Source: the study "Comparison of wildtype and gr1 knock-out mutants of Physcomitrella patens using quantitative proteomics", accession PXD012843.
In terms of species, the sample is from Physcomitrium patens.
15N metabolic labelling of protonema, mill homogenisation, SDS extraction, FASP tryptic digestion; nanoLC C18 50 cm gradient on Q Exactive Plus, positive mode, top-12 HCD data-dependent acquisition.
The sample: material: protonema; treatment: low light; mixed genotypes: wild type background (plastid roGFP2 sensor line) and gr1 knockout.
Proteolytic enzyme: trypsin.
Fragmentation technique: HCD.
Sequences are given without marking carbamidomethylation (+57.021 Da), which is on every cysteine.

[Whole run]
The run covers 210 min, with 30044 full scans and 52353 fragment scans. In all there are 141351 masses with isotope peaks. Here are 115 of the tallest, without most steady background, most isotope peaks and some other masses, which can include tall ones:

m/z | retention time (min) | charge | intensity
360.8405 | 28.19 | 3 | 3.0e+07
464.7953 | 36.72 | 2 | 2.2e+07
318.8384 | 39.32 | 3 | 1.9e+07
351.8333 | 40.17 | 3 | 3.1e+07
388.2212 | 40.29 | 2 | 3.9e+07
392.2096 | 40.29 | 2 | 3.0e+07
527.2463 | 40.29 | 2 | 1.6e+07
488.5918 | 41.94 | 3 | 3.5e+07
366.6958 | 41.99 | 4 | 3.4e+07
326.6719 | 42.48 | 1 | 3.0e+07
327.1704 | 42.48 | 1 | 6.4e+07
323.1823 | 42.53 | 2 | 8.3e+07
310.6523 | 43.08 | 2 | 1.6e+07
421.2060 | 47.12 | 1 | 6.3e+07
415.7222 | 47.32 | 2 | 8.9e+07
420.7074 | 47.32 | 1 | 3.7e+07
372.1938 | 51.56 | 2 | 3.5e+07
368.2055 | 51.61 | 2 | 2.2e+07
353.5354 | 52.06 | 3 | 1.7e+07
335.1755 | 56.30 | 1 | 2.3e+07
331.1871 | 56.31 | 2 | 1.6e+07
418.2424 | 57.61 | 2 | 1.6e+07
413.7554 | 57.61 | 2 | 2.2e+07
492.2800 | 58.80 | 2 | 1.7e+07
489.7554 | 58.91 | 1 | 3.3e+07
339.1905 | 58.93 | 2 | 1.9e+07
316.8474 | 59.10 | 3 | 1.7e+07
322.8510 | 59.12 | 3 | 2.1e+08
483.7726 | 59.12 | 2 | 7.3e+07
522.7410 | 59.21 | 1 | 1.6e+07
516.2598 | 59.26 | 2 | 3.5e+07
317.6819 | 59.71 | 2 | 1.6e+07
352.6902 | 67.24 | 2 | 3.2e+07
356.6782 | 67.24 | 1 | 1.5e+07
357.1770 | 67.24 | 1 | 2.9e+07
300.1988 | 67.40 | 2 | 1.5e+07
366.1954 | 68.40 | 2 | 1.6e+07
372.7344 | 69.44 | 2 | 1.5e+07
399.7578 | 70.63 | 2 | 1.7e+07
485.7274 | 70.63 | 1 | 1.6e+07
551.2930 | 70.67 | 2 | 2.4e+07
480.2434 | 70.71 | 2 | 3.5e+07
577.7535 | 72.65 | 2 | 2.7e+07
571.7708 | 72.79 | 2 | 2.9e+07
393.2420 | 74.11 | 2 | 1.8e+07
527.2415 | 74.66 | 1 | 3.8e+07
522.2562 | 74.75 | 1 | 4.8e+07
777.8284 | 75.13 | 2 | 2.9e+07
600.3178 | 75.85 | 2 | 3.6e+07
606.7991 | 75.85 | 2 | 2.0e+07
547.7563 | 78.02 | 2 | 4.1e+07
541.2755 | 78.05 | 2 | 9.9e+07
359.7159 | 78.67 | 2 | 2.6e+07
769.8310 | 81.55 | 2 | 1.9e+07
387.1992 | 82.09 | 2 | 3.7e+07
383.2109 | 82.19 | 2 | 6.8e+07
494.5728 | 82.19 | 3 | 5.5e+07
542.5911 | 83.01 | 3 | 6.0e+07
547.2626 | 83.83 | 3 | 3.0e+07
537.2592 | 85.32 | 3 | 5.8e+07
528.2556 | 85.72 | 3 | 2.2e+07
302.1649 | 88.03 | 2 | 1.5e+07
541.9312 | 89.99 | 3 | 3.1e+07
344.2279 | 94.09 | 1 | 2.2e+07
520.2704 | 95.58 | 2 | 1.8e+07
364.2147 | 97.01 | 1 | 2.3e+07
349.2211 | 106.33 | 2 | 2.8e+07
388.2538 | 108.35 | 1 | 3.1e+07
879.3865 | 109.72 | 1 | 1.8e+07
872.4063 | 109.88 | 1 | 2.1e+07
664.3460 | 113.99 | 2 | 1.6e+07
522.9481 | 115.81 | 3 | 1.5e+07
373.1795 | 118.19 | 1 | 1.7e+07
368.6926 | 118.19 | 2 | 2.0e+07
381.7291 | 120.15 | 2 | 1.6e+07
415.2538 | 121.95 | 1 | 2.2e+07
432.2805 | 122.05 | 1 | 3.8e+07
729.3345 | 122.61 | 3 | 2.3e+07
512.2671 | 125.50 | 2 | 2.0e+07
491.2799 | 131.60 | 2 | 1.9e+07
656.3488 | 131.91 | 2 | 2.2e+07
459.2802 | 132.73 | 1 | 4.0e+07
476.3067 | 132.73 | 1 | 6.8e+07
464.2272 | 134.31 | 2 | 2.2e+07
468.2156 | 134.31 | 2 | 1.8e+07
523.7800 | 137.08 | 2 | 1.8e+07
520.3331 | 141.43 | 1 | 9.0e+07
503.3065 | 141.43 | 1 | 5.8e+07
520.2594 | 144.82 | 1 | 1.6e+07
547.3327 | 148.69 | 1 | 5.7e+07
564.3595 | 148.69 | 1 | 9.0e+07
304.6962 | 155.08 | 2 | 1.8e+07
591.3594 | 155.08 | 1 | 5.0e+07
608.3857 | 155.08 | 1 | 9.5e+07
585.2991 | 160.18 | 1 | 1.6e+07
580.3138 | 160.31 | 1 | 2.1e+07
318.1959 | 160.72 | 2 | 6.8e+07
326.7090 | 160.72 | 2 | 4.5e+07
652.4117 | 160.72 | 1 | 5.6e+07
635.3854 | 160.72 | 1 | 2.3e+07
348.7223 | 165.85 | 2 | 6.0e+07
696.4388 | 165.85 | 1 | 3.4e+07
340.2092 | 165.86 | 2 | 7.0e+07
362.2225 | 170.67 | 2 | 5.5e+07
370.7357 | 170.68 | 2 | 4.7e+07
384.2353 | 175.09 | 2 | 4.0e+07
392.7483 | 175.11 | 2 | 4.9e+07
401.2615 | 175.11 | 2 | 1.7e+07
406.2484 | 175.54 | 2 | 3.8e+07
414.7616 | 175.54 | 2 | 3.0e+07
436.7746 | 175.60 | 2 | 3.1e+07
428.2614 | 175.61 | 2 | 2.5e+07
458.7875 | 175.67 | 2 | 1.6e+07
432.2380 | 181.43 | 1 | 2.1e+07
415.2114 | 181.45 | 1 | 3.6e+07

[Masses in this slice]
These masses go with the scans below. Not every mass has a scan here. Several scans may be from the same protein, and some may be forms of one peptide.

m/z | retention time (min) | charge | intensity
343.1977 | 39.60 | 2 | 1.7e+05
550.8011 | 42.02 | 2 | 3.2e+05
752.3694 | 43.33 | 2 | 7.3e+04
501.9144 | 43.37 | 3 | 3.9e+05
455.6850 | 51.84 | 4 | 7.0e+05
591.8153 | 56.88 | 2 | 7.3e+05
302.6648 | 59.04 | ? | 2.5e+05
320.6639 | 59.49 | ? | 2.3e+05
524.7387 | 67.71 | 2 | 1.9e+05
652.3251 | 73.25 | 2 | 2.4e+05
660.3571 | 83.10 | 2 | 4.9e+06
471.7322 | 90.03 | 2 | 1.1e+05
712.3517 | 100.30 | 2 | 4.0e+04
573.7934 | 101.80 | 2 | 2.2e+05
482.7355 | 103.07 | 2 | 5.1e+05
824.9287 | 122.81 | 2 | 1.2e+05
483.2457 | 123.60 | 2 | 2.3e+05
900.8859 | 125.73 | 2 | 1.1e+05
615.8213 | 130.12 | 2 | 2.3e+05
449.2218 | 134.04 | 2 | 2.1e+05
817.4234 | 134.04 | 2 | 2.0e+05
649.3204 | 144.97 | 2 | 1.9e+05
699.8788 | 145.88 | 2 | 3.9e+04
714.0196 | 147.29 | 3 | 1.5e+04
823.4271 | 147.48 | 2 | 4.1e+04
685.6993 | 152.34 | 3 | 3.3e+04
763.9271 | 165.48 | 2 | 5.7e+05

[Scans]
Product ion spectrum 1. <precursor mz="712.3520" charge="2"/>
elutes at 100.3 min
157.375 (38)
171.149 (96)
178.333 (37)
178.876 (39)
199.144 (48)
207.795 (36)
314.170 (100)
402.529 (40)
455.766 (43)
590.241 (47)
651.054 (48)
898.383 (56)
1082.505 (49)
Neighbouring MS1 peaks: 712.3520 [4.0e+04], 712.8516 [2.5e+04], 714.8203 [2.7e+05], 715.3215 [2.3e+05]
Assigned peaks:
- 898.383: y7
- 199.144: b2 +VV
- 314.170: b3 +D
- 171.149: a2
Suggested sequence: VVDVIYEEESNK
How sure: 75%
Alternatives: another sequence or form (prob. 25%)
Source protein: Amine oxidase domain-containing protein (LOC112274541, A0A2K1IRT2), if the peptide is right

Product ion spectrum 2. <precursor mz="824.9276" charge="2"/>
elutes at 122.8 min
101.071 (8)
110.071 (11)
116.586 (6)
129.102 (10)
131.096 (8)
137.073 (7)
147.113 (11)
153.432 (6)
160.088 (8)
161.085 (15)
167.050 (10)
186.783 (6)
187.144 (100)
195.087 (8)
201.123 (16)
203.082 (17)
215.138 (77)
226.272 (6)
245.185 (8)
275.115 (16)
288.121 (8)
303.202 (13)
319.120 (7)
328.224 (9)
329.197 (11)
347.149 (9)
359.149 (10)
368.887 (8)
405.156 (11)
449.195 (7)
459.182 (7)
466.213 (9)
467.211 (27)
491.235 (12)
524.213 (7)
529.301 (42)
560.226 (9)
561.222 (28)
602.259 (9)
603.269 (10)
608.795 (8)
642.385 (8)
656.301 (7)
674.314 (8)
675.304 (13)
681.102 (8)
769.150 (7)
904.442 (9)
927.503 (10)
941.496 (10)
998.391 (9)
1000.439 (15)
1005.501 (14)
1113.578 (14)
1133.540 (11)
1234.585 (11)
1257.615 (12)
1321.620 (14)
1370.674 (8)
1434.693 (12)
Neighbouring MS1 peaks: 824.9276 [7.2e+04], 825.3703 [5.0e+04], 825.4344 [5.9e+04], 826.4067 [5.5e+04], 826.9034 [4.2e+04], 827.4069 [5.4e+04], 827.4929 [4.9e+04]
Assigned peaks:
- 147.113: y1 +K
- 303.202: y3 +GV
- 529.301: y5 +PE
- 642.385: y6 +L
- 904.442: y8 +M[Oxidation]D
- 1005.501: y9 +T
- 1133.540: y10 +Q
- 1234.585: y11 +T
- 1321.620: y12 +S
- 1434.693: y13 +L
- 215.138: b2 +TI
- 328.224: b3 +L
- 129.102: y1-H2O
- 941.496: y9-CH4SO
- 608.795: y11-H2O^2
- 187.144: a2
- 201.123: LS internal
- 101.071: imm Q
Suggested sequence: TILSTQTM[Oxidation]DLPEGVK
How sure: 99%
Alternatives: none in contention
Source protein: a variant or close relative of Large ribosomal subunit protein uL6 alpha-beta domain-containing protein (LOC112291916, A9SHH6)

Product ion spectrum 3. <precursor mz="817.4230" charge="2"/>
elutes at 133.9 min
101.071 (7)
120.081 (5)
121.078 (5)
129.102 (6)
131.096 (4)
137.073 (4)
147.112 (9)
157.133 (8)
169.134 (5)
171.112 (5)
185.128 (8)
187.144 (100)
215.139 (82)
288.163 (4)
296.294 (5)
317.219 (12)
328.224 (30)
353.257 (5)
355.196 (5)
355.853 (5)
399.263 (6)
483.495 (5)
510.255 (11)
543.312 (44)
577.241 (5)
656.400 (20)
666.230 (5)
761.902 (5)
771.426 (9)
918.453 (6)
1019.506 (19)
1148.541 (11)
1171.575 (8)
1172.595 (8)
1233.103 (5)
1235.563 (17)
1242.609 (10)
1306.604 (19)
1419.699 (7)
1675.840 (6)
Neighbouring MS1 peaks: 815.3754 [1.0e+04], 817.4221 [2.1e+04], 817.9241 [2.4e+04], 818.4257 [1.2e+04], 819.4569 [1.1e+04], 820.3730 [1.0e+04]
Assigned peaks:
- 147.112: y1 +K
- 317.219: y3 +GI
- 543.312: y5 +PE
- 656.400: y6 +L
- 771.426: y7 +D
- 918.453: y8 +M[Oxidation]
- 1019.506: y9 +T
- 510.255: y9^2
- 1148.541: y10 +E
- 1235.563: y11 +S
- 1306.604: y12 +A
- 1419.699: y13 +L
- 215.139: b2 +TI
- 328.224: b3 +L
- 399.263: b4 +A
- 129.102: y1-H2O
- 1171.575: y11-CH4SO
- 187.144: a2
- 157.133: LA-CO internal
- 171.112: GI internal
- 185.128: LA internal
Suggested sequence: TILASETM[Oxidation]DLPEGIK
How sure: 99%
Alternatives: none in contention
Source protein: Large ribosomal subunit protein uL6 alpha-beta domain-containing protein (LOC112291916, A9SHH6)

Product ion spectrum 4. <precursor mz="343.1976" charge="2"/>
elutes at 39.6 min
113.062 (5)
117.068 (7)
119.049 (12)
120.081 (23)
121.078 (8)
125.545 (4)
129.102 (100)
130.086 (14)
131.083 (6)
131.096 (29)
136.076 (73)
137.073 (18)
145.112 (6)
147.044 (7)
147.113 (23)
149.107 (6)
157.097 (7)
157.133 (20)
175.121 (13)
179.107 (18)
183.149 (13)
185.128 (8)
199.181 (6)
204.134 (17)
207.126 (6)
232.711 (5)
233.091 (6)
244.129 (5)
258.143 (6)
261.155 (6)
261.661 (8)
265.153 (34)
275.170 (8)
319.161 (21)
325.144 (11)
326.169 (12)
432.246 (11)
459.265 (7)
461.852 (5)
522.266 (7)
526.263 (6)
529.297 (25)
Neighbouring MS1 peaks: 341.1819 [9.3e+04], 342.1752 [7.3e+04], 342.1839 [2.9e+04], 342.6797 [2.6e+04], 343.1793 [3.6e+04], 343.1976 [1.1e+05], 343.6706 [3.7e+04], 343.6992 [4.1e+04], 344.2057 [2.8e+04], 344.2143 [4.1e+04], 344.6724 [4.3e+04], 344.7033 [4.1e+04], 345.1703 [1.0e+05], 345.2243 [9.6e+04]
Assigned peaks:
- 147.113: y1 +K
- 204.134: y2 +G
- 319.161: y3 +D
- 432.246: y4 +I
- 529.297: y5 +P
- 265.153: y5^2
- 157.097: b2 +GV
- 130.086: y1-NH3
- 129.102: a2
- 326.169: PID internal
Suggested sequence: GVPIDGK
How sure: 98%
Alternatives: none in contention
Source protein: ATP synthase subunit alpha (atp1, Q1XGA4)

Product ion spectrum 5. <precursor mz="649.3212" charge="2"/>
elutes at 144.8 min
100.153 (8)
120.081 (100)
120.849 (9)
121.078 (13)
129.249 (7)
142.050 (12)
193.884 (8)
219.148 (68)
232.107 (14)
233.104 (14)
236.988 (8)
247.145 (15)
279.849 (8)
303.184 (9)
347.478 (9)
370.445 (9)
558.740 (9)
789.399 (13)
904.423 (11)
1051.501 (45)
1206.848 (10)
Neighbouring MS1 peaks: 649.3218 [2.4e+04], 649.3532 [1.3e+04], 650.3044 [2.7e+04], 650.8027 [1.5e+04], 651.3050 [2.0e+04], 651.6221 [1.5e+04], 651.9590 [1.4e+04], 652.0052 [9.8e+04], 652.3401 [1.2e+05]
Assigned peaks:
- 789.399: y7
- 904.423: y8 +D
- 1051.501: y9 +F
- 247.145: b2 +FV
- 219.148: a2
- 120.081: imm F
Suggested sequence: FVFDDEGLEVK
How sure: 90%
Alternatives: none in contention
Source protein: DUF3119 family protein (LOC112284797, A9SGC1)

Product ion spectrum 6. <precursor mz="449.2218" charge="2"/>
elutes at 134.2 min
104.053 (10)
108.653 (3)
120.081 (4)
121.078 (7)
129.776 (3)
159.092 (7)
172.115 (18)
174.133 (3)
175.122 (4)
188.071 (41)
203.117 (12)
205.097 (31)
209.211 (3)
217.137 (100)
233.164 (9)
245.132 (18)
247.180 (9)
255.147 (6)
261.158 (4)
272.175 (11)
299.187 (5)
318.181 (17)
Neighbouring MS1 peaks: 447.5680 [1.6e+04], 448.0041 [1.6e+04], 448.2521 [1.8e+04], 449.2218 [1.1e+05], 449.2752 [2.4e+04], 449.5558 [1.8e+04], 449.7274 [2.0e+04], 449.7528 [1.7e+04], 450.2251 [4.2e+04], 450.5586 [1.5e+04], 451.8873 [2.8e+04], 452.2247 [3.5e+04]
Assigned peaks: no ion series assigned
Suggested sequence: none found

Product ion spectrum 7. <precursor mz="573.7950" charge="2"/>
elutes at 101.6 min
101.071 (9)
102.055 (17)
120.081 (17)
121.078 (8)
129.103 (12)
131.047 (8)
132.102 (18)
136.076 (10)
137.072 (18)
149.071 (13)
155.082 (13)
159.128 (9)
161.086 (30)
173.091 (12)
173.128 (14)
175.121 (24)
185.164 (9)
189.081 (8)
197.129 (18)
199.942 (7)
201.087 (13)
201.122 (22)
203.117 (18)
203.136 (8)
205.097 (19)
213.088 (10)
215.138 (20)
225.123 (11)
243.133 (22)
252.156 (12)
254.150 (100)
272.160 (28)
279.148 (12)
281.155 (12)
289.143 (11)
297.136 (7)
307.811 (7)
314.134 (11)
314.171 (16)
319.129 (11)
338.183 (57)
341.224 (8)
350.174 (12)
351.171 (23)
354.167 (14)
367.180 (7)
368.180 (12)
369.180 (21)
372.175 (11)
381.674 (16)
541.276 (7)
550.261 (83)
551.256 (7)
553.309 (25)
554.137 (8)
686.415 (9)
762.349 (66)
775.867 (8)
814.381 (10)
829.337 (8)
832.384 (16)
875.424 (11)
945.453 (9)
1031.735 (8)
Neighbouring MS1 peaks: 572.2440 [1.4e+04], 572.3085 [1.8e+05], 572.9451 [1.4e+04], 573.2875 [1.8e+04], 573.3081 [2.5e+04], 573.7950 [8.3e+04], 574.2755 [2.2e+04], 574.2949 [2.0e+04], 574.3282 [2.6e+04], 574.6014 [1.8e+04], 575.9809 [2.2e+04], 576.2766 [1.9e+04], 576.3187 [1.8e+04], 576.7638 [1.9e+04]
Assigned peaks:
- 175.121: y1 +R
- 338.183: y2 +Y
- 550.261: y4 +PD
- 762.349: y6 +PD
- 381.674: y6^2
- 875.424: y7 +I
- 173.091: b2 +AT
- 272.160: b3 +V
- 155.082: b2-H2O
- 254.150: b3-H2O
- 136.076: imm Y
Suggested sequence: ATVIPDPDYR
How sure: 99%
Alternatives: none in contention
Source protein: DUF3119 family protein (LOC112284797, A9SGC1)

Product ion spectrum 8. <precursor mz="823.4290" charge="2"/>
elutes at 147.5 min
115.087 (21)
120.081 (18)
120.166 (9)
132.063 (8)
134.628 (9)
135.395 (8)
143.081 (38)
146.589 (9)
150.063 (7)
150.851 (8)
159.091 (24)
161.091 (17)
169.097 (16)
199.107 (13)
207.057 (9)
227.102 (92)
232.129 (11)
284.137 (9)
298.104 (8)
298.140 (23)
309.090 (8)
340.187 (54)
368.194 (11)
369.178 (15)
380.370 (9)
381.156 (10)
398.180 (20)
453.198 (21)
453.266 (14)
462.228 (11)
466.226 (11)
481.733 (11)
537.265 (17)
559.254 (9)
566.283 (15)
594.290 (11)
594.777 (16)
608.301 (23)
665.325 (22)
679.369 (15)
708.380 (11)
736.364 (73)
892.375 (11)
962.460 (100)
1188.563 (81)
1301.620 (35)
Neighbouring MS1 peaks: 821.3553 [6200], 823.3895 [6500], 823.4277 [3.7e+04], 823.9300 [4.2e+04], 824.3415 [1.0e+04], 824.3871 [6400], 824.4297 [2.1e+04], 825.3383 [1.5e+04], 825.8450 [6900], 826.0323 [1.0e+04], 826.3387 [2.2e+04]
Assigned peaks:
- 161.091: y2 +AA
- 232.129: y3 +A
- 169.097: b2 +AP
- 298.140: b3 +E
- 369.178: b4 +A
- 466.226: b5 +P
- 537.265: b6 +A
- 608.301: b7 +A
- 736.364: b8 +Q
- 962.460: b10 +PE
- 1188.563: b12 +PE
- 1301.620: b13 +L
- 143.081: y2-H2O
- 199.107: PE-CO internal
- 227.102: PE internal
- 340.187: PEL internal
- 368.194: PAAQ internal
- 453.198: PEPE internal
- 566.283: PEPEL internal
- 594.290: PAAQPE internal
- 679.369: PEPELI internal
Suggested sequence: APEAPAAQPEPELIAAA
How sure: 99%
Alternatives: none in contention
Source protein: Clathrin light chain (LOC112284605, A0A2K1KB66)

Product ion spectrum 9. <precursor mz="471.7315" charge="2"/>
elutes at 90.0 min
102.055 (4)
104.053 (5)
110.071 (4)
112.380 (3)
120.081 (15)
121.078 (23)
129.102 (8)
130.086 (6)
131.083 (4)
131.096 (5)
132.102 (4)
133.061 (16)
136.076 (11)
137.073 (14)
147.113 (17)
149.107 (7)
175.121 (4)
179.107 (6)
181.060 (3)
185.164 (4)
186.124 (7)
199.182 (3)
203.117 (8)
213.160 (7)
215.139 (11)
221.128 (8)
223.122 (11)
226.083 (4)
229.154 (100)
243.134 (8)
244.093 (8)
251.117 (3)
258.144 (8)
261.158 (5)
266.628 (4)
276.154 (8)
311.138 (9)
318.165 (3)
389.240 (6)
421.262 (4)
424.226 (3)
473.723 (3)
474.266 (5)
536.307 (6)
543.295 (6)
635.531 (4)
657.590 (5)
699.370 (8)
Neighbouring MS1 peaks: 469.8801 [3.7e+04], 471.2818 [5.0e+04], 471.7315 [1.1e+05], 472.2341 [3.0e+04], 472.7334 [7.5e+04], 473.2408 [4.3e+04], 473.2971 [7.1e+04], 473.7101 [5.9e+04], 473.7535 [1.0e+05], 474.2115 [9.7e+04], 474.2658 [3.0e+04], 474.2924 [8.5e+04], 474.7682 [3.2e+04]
Assigned peaks:
- 147.113: y1 +K
- 276.154: y2 +E
- 389.240: y3 +I
- 536.307: y4 +F
- 699.370: y5 +Y
- 244.093: b2 +DQ
- 129.102: y1-H2O
- 130.086: y1-NH3
- 258.144: y2-H2O
- 226.083: b2-H2O
- 424.226: YFI internal
- 102.055: imm E
- 120.081: imm F
- 136.076: imm Y
Suggested sequence: DQYFIEK
How sure: 95%
Alternatives: none in contention
Source protein: Cardiolipin synthase N-terminal domain-containing protein (LOC112275911, A0A2K1IJL6)

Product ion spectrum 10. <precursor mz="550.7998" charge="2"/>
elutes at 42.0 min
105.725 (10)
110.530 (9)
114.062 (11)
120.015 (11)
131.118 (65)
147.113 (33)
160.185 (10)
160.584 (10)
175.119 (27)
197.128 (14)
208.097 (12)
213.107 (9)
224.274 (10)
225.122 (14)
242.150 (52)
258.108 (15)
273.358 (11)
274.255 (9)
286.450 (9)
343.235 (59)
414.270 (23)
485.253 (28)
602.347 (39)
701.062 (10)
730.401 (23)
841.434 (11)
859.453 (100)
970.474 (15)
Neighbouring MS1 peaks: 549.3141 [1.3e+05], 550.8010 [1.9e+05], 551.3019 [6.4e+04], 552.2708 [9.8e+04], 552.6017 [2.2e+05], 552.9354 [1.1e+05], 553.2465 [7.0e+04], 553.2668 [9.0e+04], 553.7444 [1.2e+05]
Assigned peaks:
- 147.113: y1 +K
- 343.235: y3 +PV
- 414.270: y4 +A
- 602.347: y6 +ST
- 730.401: y7 +Q
- 859.453: y8 +E
- 242.150: b2 +LQ
- 841.434: y8-H2O
- 970.474: y9-NH3
- 485.253: y9-H2O^2
- 225.122: b2-NH3
- 197.128: PV internal
- 258.108: QE internal
Suggested sequence: LQEQSTAPVK
How sure: 99%
Alternatives: none in contention
Source protein: Phosphoinositide phospholipase C (PpPLC1, Q766D4)

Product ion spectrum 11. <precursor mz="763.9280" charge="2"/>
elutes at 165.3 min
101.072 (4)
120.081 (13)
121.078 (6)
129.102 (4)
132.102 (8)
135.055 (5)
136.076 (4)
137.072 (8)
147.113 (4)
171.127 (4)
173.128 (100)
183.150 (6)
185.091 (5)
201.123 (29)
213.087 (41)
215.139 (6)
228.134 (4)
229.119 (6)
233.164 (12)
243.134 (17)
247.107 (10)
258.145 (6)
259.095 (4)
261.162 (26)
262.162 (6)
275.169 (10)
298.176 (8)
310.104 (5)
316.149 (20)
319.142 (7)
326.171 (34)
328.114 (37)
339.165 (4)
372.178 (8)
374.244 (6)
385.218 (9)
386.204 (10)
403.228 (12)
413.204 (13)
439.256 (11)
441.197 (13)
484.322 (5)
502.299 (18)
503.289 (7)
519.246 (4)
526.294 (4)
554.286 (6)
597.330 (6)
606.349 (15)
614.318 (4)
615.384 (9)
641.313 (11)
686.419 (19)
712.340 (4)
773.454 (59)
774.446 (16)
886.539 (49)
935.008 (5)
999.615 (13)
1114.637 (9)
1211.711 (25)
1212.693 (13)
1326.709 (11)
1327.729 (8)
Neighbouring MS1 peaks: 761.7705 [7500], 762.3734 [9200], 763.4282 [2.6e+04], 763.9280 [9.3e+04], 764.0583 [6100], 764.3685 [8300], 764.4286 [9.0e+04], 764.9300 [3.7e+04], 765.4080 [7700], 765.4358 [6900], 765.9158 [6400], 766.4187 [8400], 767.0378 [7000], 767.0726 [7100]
Assigned peaks:
- 147.113: y1 +K
- 275.169: y2 +Q
- 403.228: y3 +Q
- 502.299: y4 +V
- 615.384: y5 +I
- 686.419: y6 +A
- 773.454: y7 +S
- 886.539: y8 +L
- 999.615: y9 +I
- 1114.637: y10 +D
- 1211.711: y11 +P
- 606.349: y11^2
- 1326.709: y12 +D
- 201.123: b2 +SI
- 316.149: b3 +D
- 413.204: b4 +P
- 641.313: b6 +DI
- 129.102: y1-H2O
- 258.145: y2-NH3
- 385.218: y3-H2O
- 386.204: y3-NH3
- 173.128: a2
- 185.091: DP-CO internal
- 213.087: DP internal
- 228.134: VQ internal
- 229.119: ID internal
- 326.171: IDP internal
- 328.114: DPD internal
- 439.256: PDIL internal
- 441.197: IDPD internal
- 101.072: imm Q
Suggested sequence: SIDPDILSAIVQQK
How sure: 99%
Alternatives: none in contention
Source protein: ATP synthase subunit alpha (atp1, Q1XGA4)

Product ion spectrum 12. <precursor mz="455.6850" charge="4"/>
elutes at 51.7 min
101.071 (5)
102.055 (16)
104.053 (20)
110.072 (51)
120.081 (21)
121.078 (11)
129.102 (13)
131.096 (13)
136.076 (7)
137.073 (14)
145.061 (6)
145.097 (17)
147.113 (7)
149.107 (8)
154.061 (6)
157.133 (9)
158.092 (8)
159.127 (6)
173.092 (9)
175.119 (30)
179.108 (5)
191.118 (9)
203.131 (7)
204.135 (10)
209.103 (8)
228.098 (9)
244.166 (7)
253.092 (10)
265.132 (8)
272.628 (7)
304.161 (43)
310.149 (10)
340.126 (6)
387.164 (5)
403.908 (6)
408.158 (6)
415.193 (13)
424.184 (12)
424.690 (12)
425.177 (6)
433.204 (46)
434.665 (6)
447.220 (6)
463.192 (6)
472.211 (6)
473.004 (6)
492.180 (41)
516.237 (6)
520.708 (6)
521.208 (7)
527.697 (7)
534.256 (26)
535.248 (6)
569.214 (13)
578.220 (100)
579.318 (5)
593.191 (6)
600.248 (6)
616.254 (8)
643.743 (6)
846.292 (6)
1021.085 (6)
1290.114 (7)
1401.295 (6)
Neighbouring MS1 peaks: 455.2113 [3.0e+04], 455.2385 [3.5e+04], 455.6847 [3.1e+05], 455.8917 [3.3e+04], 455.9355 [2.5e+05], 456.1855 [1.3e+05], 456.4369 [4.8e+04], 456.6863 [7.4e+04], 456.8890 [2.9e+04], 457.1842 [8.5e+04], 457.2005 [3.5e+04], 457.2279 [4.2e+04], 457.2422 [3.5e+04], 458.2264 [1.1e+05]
Assigned peaks: no ion series assigned
Suggested sequence: unidentified

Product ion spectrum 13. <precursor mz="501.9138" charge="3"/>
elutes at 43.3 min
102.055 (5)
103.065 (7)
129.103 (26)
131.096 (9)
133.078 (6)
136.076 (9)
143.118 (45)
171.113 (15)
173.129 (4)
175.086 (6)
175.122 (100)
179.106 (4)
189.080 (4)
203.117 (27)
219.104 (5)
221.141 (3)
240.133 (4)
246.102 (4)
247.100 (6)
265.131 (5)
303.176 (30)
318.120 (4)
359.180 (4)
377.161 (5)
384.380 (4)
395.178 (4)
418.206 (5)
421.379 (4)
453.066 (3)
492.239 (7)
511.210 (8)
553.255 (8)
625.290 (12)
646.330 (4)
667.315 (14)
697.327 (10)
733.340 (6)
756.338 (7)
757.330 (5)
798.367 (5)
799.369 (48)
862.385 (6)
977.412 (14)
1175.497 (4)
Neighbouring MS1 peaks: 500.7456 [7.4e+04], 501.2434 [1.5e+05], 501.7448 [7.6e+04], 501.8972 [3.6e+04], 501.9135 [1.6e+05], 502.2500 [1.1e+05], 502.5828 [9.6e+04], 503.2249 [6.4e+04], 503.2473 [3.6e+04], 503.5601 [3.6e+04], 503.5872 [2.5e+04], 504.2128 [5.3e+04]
Assigned peaks:
- 175.122: y1 +R
- 303.176: y2 +Q
- 418.206: y3 +D
- 733.340: y6 +SEV
- 862.385: y7 +E
- 977.412: y8 +D
- 553.255: y9^2 +K
- 667.315: y11^2 +VE
- 171.113: b2 +AV
- 143.118: a2
- 102.055: imm E
Suggested sequence: AVVEKDESEVDQR
How sure: 99%
Alternatives: none in contention
Source protein: Large ribosomal subunit protein uL15/eL18 domain-containing protein (LOC112285823, A0A2K1K7V4)

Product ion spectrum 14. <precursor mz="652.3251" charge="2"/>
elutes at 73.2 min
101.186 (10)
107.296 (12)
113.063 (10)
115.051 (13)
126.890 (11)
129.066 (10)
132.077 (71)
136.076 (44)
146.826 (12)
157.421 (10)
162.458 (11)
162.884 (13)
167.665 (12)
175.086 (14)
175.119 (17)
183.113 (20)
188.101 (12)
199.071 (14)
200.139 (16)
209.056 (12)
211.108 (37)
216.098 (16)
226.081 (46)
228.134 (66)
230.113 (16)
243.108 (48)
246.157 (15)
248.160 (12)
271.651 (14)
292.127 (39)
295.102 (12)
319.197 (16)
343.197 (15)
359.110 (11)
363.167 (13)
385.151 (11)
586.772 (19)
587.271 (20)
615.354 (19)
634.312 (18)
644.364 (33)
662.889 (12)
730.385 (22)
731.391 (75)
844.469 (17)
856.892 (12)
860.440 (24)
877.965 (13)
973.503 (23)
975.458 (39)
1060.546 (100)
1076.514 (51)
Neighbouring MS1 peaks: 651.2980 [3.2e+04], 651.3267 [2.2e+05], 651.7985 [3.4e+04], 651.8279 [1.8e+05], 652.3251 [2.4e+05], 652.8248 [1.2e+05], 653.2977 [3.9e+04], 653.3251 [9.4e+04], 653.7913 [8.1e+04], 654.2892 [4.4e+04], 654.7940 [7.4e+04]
Assigned peaks:
- 248.160: y2 +TK
- 319.197: y3 +A
- 644.364: y6 +PDI
- 731.391: y7 +S
- 860.440: y8 +E
- 975.458: y9 +D
- 1076.514: y10 +T
- 228.134: b2 +LN
- 586.772: y11-H2O^2
- 587.271: y11-NH3^2
- 211.108: b2-NH3
- 200.139: a2
Suggested sequence: LNTDESPDIATK
How sure: 99%
Alternatives: none in contention
Source protein: Thioredoxin domain-containing protein (LOC112283863, A0A2K1KF62)

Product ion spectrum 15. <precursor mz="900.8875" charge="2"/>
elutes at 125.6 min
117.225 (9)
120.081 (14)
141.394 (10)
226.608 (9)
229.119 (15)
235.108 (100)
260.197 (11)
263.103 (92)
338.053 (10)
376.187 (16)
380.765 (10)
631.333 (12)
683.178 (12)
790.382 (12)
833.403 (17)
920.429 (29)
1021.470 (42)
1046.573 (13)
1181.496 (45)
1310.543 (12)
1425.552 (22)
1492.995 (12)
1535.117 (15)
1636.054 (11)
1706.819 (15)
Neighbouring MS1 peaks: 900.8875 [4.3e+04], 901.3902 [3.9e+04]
Assigned peaks:
- 260.197: y2 +LK
- 631.333: y5 +DQQ
- 833.403: y7 +SD
- 920.429: y8 +S
- 1021.470: y9 +T
- 1181.496: y10 +C
- 1310.543: y11 +E
- 1425.552: y12 +D
- 263.103: b2 +DF
- 376.187: b3 +L
- 235.108: a2
- 229.119: LD internal
- 120.081: imm F
Suggested sequence: DFLDECTSSDDQQLK
How sure: 99%
Alternatives: none in contention
Source protein: Importin N-terminal domain-containing protein (LOC112284502, A9TD66)

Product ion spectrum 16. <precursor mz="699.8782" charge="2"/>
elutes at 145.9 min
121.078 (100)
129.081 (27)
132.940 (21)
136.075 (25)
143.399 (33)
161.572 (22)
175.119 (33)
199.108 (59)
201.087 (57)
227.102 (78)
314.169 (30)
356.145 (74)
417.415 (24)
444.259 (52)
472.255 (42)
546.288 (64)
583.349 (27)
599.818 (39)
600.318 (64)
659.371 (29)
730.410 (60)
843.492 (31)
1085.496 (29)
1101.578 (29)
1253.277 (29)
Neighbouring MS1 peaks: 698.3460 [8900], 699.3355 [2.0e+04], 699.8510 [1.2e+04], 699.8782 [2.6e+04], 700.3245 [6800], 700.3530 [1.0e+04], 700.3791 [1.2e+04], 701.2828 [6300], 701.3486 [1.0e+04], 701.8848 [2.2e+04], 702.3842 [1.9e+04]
Assigned peaks:
- 175.119: y1 +R
- 546.288: y4 +LEE
- 659.371: y5 +I
- 730.410: y6 +A
- 843.492: y7 +L
- 1101.578: y9 +EE
- 599.818: y10^2 +P
- 314.169: ELA internal
- 356.145: PEE internal
Suggested sequence: LSPEELAILEER
How sure: 99%
Alternatives: none in contention
Source protein: Uncharacterized protein (LOC112279723, A0A2K1KVW7)

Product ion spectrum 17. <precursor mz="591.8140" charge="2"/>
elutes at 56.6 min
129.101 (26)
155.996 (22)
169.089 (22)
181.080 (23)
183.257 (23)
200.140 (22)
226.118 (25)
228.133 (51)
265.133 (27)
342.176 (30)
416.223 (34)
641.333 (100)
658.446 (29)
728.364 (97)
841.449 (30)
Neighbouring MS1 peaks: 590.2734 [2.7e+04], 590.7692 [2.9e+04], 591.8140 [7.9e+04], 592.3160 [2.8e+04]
Assigned peaks:
- 416.223: y4
- 641.333: y6 +PQ
- 728.364: y7 +S
- 841.449: y8 +L
- 228.133: b2 +LN
- 342.176: b3 +N
- 200.140: a2
- 226.118: PQ internal
Suggested sequence: LNNLSPQPGSR
How sure: 99%
Alternatives: none in contention
Source protein: Large ribosomal subunit protein uL15/eL18 domain-containing protein (LOC112276144, A0A2K1IIE5)

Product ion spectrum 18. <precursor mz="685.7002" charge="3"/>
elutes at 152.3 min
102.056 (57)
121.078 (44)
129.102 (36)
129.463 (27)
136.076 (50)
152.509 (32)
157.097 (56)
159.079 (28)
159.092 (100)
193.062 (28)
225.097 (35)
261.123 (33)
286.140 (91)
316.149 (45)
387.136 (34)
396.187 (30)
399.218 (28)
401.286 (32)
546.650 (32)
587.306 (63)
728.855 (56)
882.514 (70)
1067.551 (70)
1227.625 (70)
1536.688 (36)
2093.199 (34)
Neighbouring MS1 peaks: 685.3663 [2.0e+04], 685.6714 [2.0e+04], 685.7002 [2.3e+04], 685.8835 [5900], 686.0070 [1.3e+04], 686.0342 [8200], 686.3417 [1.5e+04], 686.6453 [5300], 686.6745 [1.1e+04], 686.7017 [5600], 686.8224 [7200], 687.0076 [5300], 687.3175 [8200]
Assigned peaks:
- 401.286: y3 +ILR
- 882.514: y8
- 1227.625: y11 +DTE
- 157.097: b2 +VG
- 286.140: b3 +E
- 399.218: b4 +L
- 129.102: a2
- 316.149: LSD internal
- 102.056: imm E
Suggested sequence: VGELSDIIDTESGSHIILR at M+1
How sure: 90%
Alternatives: none in contention
Source protein: Peptidyl-prolyl cis-trans isomerase (LOC112273307, A9TJ01)

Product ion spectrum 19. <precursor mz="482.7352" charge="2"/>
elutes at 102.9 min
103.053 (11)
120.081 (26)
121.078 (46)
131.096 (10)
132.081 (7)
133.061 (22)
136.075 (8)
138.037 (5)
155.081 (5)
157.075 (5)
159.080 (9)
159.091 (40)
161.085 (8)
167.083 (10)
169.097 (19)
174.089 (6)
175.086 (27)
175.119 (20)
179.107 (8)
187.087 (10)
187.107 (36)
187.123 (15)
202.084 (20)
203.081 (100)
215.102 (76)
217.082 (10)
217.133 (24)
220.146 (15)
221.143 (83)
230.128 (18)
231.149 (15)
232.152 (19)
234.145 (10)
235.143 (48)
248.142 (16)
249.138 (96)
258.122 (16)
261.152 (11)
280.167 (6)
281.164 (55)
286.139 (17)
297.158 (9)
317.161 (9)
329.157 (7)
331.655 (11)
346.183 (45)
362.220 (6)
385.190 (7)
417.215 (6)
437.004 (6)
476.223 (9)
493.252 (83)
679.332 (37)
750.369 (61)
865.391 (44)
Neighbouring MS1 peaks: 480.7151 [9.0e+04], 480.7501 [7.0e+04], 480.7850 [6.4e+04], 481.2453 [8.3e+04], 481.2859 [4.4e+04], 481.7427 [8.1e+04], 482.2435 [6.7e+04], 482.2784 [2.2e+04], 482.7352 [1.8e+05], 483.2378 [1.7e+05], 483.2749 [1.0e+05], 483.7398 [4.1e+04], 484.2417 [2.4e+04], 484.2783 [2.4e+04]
Assigned peaks:
- 175.119: y1 +R
- 346.183: y3 +GN
- 493.252: y4 +F
- 679.332: y5 +W
- 750.369: y6 +A
- 865.391: y7 +D
- 215.102: b2 +VD
- 286.139: b3 +A
- 329.157: y3-NH3
- 476.223: y4-NH3
- 331.655: y5-NH3^2
- 187.107: a2
- 120.081: imm F
- 159.091: imm W
Suggested sequence: VDAWFGNR
How sure: 99%
Alternatives: none in contention
Source protein: Large ribosomal subunit protein uL6 alpha-beta domain-containing protein (LOC112291916, A9SHH6)

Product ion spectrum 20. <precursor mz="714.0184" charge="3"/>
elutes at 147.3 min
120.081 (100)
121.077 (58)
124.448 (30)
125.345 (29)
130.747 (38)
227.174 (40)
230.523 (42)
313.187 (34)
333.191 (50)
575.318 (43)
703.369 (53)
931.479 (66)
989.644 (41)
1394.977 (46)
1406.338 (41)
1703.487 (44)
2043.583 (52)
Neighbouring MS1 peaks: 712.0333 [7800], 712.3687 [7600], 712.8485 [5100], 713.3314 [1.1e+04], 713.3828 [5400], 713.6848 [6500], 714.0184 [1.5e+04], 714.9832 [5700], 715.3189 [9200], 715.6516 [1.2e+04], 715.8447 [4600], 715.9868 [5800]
Assigned peaks:
- 333.191: y3 +ASR
- 575.318: y5 +EL
- 703.369: y6 +Q
- 931.479: y8 +DL
- 120.081: imm F
Suggested sequence: M[Oxidation]KENSFLGADVDLQELASR at M+1
How sure: 55%
Alternatives: another sequence or form (prob. 45%)
Source protein: Vesicle-fusing ATPase (LOC112278922, A0A2K1L298), if the peptide is right

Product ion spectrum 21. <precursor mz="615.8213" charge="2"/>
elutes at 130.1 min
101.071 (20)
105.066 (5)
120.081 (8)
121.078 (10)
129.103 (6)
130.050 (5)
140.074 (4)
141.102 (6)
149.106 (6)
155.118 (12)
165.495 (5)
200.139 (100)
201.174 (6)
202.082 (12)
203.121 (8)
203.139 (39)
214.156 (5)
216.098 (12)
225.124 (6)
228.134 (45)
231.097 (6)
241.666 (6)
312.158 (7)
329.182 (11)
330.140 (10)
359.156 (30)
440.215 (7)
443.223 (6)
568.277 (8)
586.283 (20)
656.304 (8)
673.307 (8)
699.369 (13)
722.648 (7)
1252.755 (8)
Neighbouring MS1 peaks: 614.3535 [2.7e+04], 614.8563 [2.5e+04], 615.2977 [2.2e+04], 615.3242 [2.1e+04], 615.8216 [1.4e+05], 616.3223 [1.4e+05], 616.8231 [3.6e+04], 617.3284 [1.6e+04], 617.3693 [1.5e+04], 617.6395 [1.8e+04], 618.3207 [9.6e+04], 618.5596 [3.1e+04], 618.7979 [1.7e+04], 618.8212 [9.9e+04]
Assigned peaks:
- 203.139: y2 +LA
- 228.134: b2 +NI
- 329.182: b3 +T
- 586.283: b5 +EQ
- 699.369: b6 +I
- 312.158: b3-NH3
- 440.215: b4-H2O
- 568.277: b5-H2O
- 200.139: a2
- 202.082: NS internal
- 216.098: SQ internal
- 231.097: TE internal
- 330.140: NSQ internal
- 359.156: TEQ internal
- 443.223: QINS internal
- 101.071: imm Q
Suggested sequence: NITEQINSQLA
How sure: 99%
Alternatives: none in contention
Source protein: ATP synthase subunit alpha (atp1, Q1XGA4)

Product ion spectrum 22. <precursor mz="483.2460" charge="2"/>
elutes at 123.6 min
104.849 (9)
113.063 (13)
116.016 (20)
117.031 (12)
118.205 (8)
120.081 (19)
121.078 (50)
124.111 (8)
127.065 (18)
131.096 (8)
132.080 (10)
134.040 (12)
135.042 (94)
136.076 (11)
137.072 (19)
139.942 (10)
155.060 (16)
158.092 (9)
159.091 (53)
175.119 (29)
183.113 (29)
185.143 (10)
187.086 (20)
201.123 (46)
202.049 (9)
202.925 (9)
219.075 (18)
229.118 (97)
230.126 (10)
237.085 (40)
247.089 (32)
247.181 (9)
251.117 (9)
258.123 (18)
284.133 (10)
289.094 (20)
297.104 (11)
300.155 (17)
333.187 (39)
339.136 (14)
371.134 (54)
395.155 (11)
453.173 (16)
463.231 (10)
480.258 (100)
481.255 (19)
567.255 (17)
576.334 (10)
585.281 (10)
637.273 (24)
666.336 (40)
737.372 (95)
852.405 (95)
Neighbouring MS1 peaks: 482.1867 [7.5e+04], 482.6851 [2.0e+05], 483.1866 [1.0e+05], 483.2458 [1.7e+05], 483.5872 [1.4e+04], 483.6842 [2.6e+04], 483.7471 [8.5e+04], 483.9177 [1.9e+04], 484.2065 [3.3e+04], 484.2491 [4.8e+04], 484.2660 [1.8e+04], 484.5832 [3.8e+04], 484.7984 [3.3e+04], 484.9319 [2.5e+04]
Assigned peaks:
- 175.119: y1 +R
- 333.187: y3 +GT
- 480.258: y4 +F
- 666.336: y5 +W
- 737.372: y6 +A
- 852.405: y7 +D
- 229.118: b2 +ID
- 300.155: b3 +A
- 158.092: y1-NH3
- 463.231: y4-NH3
- 201.123: a2
- 258.123: AW internal
- 120.081: imm F
- 159.091: imm W
Suggested sequence: IDAWFGTR
How sure: 99%
Alternatives: none in contention
Source protein: a variant or close relative of Large ribosomal subunit protein uL6 alpha-beta domain-containing protein (LOC112291916, A9SHH6)

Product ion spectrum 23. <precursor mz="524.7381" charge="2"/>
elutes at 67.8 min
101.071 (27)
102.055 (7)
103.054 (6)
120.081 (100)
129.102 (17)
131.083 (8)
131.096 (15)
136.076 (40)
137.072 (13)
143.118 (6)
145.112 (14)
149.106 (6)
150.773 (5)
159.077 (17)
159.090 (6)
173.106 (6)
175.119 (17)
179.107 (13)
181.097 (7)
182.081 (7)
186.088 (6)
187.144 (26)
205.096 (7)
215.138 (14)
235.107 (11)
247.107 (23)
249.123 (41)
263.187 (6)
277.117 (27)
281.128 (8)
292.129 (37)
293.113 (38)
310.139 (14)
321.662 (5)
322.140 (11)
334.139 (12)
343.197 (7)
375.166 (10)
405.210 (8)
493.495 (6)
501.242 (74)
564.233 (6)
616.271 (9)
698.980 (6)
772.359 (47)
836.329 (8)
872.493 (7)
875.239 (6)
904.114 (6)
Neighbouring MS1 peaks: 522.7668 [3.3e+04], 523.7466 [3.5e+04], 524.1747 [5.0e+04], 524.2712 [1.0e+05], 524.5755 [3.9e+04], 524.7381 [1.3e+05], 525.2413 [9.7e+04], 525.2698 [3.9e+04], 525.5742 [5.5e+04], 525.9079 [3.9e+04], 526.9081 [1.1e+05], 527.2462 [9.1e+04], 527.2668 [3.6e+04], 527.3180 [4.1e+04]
Assigned peaks:
- 175.119: y1 +R
- 501.242: y4 +PND
- 616.271: y5 +D
- 772.359: y7 +GV
- 277.117: b2 +FE
- 334.139: b3 +G
- 249.123: a2
- 102.055: imm E
- 120.081: imm F
Suggested sequence: FEGVDPNDR
How sure: 98%
Alternatives: none in contention
Source protein: Cellulose synthase-like D3 (Q09HT8)

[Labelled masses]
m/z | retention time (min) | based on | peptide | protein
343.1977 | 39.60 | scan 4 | GVPIDGK | atp1
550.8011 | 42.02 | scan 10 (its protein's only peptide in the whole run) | LQEQSTAPVK | PpPLC1 (rests on one peptide)
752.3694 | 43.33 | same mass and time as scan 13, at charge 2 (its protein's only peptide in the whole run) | AVVEKDESEVDQR | Large ribosomal subunit protein uL15/eL18 domain-containing protein (A0A2K1K7V4) (rests on one peptide)
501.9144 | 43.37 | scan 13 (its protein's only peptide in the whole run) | AVVEKDESEVDQR | Large ribosomal subunit protein uL15/eL18 domain-containing protein (A0A2K1K7V4) (rests on one peptide)
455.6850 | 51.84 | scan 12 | not assigned | -
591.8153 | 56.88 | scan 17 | LNNLSPQPGSR | Large ribosomal subunit protein uL15/eL18 domain-containing protein (A0A2K1IIE5)
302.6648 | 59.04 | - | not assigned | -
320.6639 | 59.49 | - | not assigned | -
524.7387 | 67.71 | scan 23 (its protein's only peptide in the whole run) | FEGVDPNDR | Cellulose synthase-like D3 (Q09HT8) (rests on one peptide)
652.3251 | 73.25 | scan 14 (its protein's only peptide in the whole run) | LNTDESPDIATK | Thioredoxin domain-containing protein (A0A2K1KF62) (rests on one peptide)
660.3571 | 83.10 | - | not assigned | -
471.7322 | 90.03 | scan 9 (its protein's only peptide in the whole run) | DQYFIEK | Cardiolipin synthase N-terminal domain-containing protein (A0A2K1IJL6) (rests on one peptide)
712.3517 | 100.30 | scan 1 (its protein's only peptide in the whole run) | VVDVIYEEESNK (uncertain) | Amine oxidase domain-containing protein (A0A2K1IRT2), if the peptide is right (rests on one peptide)
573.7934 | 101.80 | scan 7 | ATVIPDPDYR | DUF3119 family protein (A9SGC1)
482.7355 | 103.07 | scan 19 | VDAWFGNR | Large ribosomal subunit protein uL6 alpha-beta domain-containing protein (A9SHH6)
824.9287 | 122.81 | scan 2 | TILSTQTM[Oxidation]DLPEGVK | a variant or close relative of Large ribosomal subunit protein uL6 alpha-beta domain-containing protein (A9SHH6)
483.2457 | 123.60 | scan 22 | IDAWFGTR | a variant or close relative of Large ribosomal subunit protein uL6 alpha-beta domain-containing protein (A9SHH6)
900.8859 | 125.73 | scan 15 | DFLDECTSSDDQQLK | Importin N-terminal domain-containing protein (A9TD66)
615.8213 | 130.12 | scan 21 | NITEQINSQLA | atp1
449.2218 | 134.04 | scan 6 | not assigned | -
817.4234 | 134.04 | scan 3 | TILASETM[Oxidation]DLPEGIK | Large ribosomal subunit protein uL6 alpha-beta domain-containing protein (A9SHH6)
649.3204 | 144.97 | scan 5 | FVFDDEGLEVK | DUF3119 family protein (A9SGC1)
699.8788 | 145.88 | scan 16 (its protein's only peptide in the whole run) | LSPEELAILEER | Uncharacterized protein (A0A2K1KVW7) (rests on one peptide)
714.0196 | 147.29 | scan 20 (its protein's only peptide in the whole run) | M[Oxidation]KENSFLGADVDLQELASR at M+1 (uncertain) | Vesicle-fusing ATPase (A0A2K1L298), if the peptide is right (rests on one peptide)
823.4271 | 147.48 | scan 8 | APEAPAAQPEPELIAAA | Clathrin light chain (A0A2K1KB66)
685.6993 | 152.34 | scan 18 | VGELSDIIDTESGSHIILR at M+1 | Peptidyl-prolyl cis-trans isomerase (A9TJ01)
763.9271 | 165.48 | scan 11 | SIDPDILSAIVQQK | atp1

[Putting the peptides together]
- Scans 2, 3, 19 and 22: 4 peptides of Large ribosomal subunit protein uL6 alpha-beta domain-containing protein (LOC112291916, A9SHH6) or of its close relatives.
- Scans 4, 11 and 21: 3 peptides of ATP synthase subunit alpha (atp1, Q1XGA4). These scans cover residues 118-124 and 478-502 of its 518 residues.
- Scans 5 and 7: 2 peptides of DUF3119 family protein (LOC112284797, A9SGC1). These scans cover residues 82-91 and 131-141 of its 223 residues.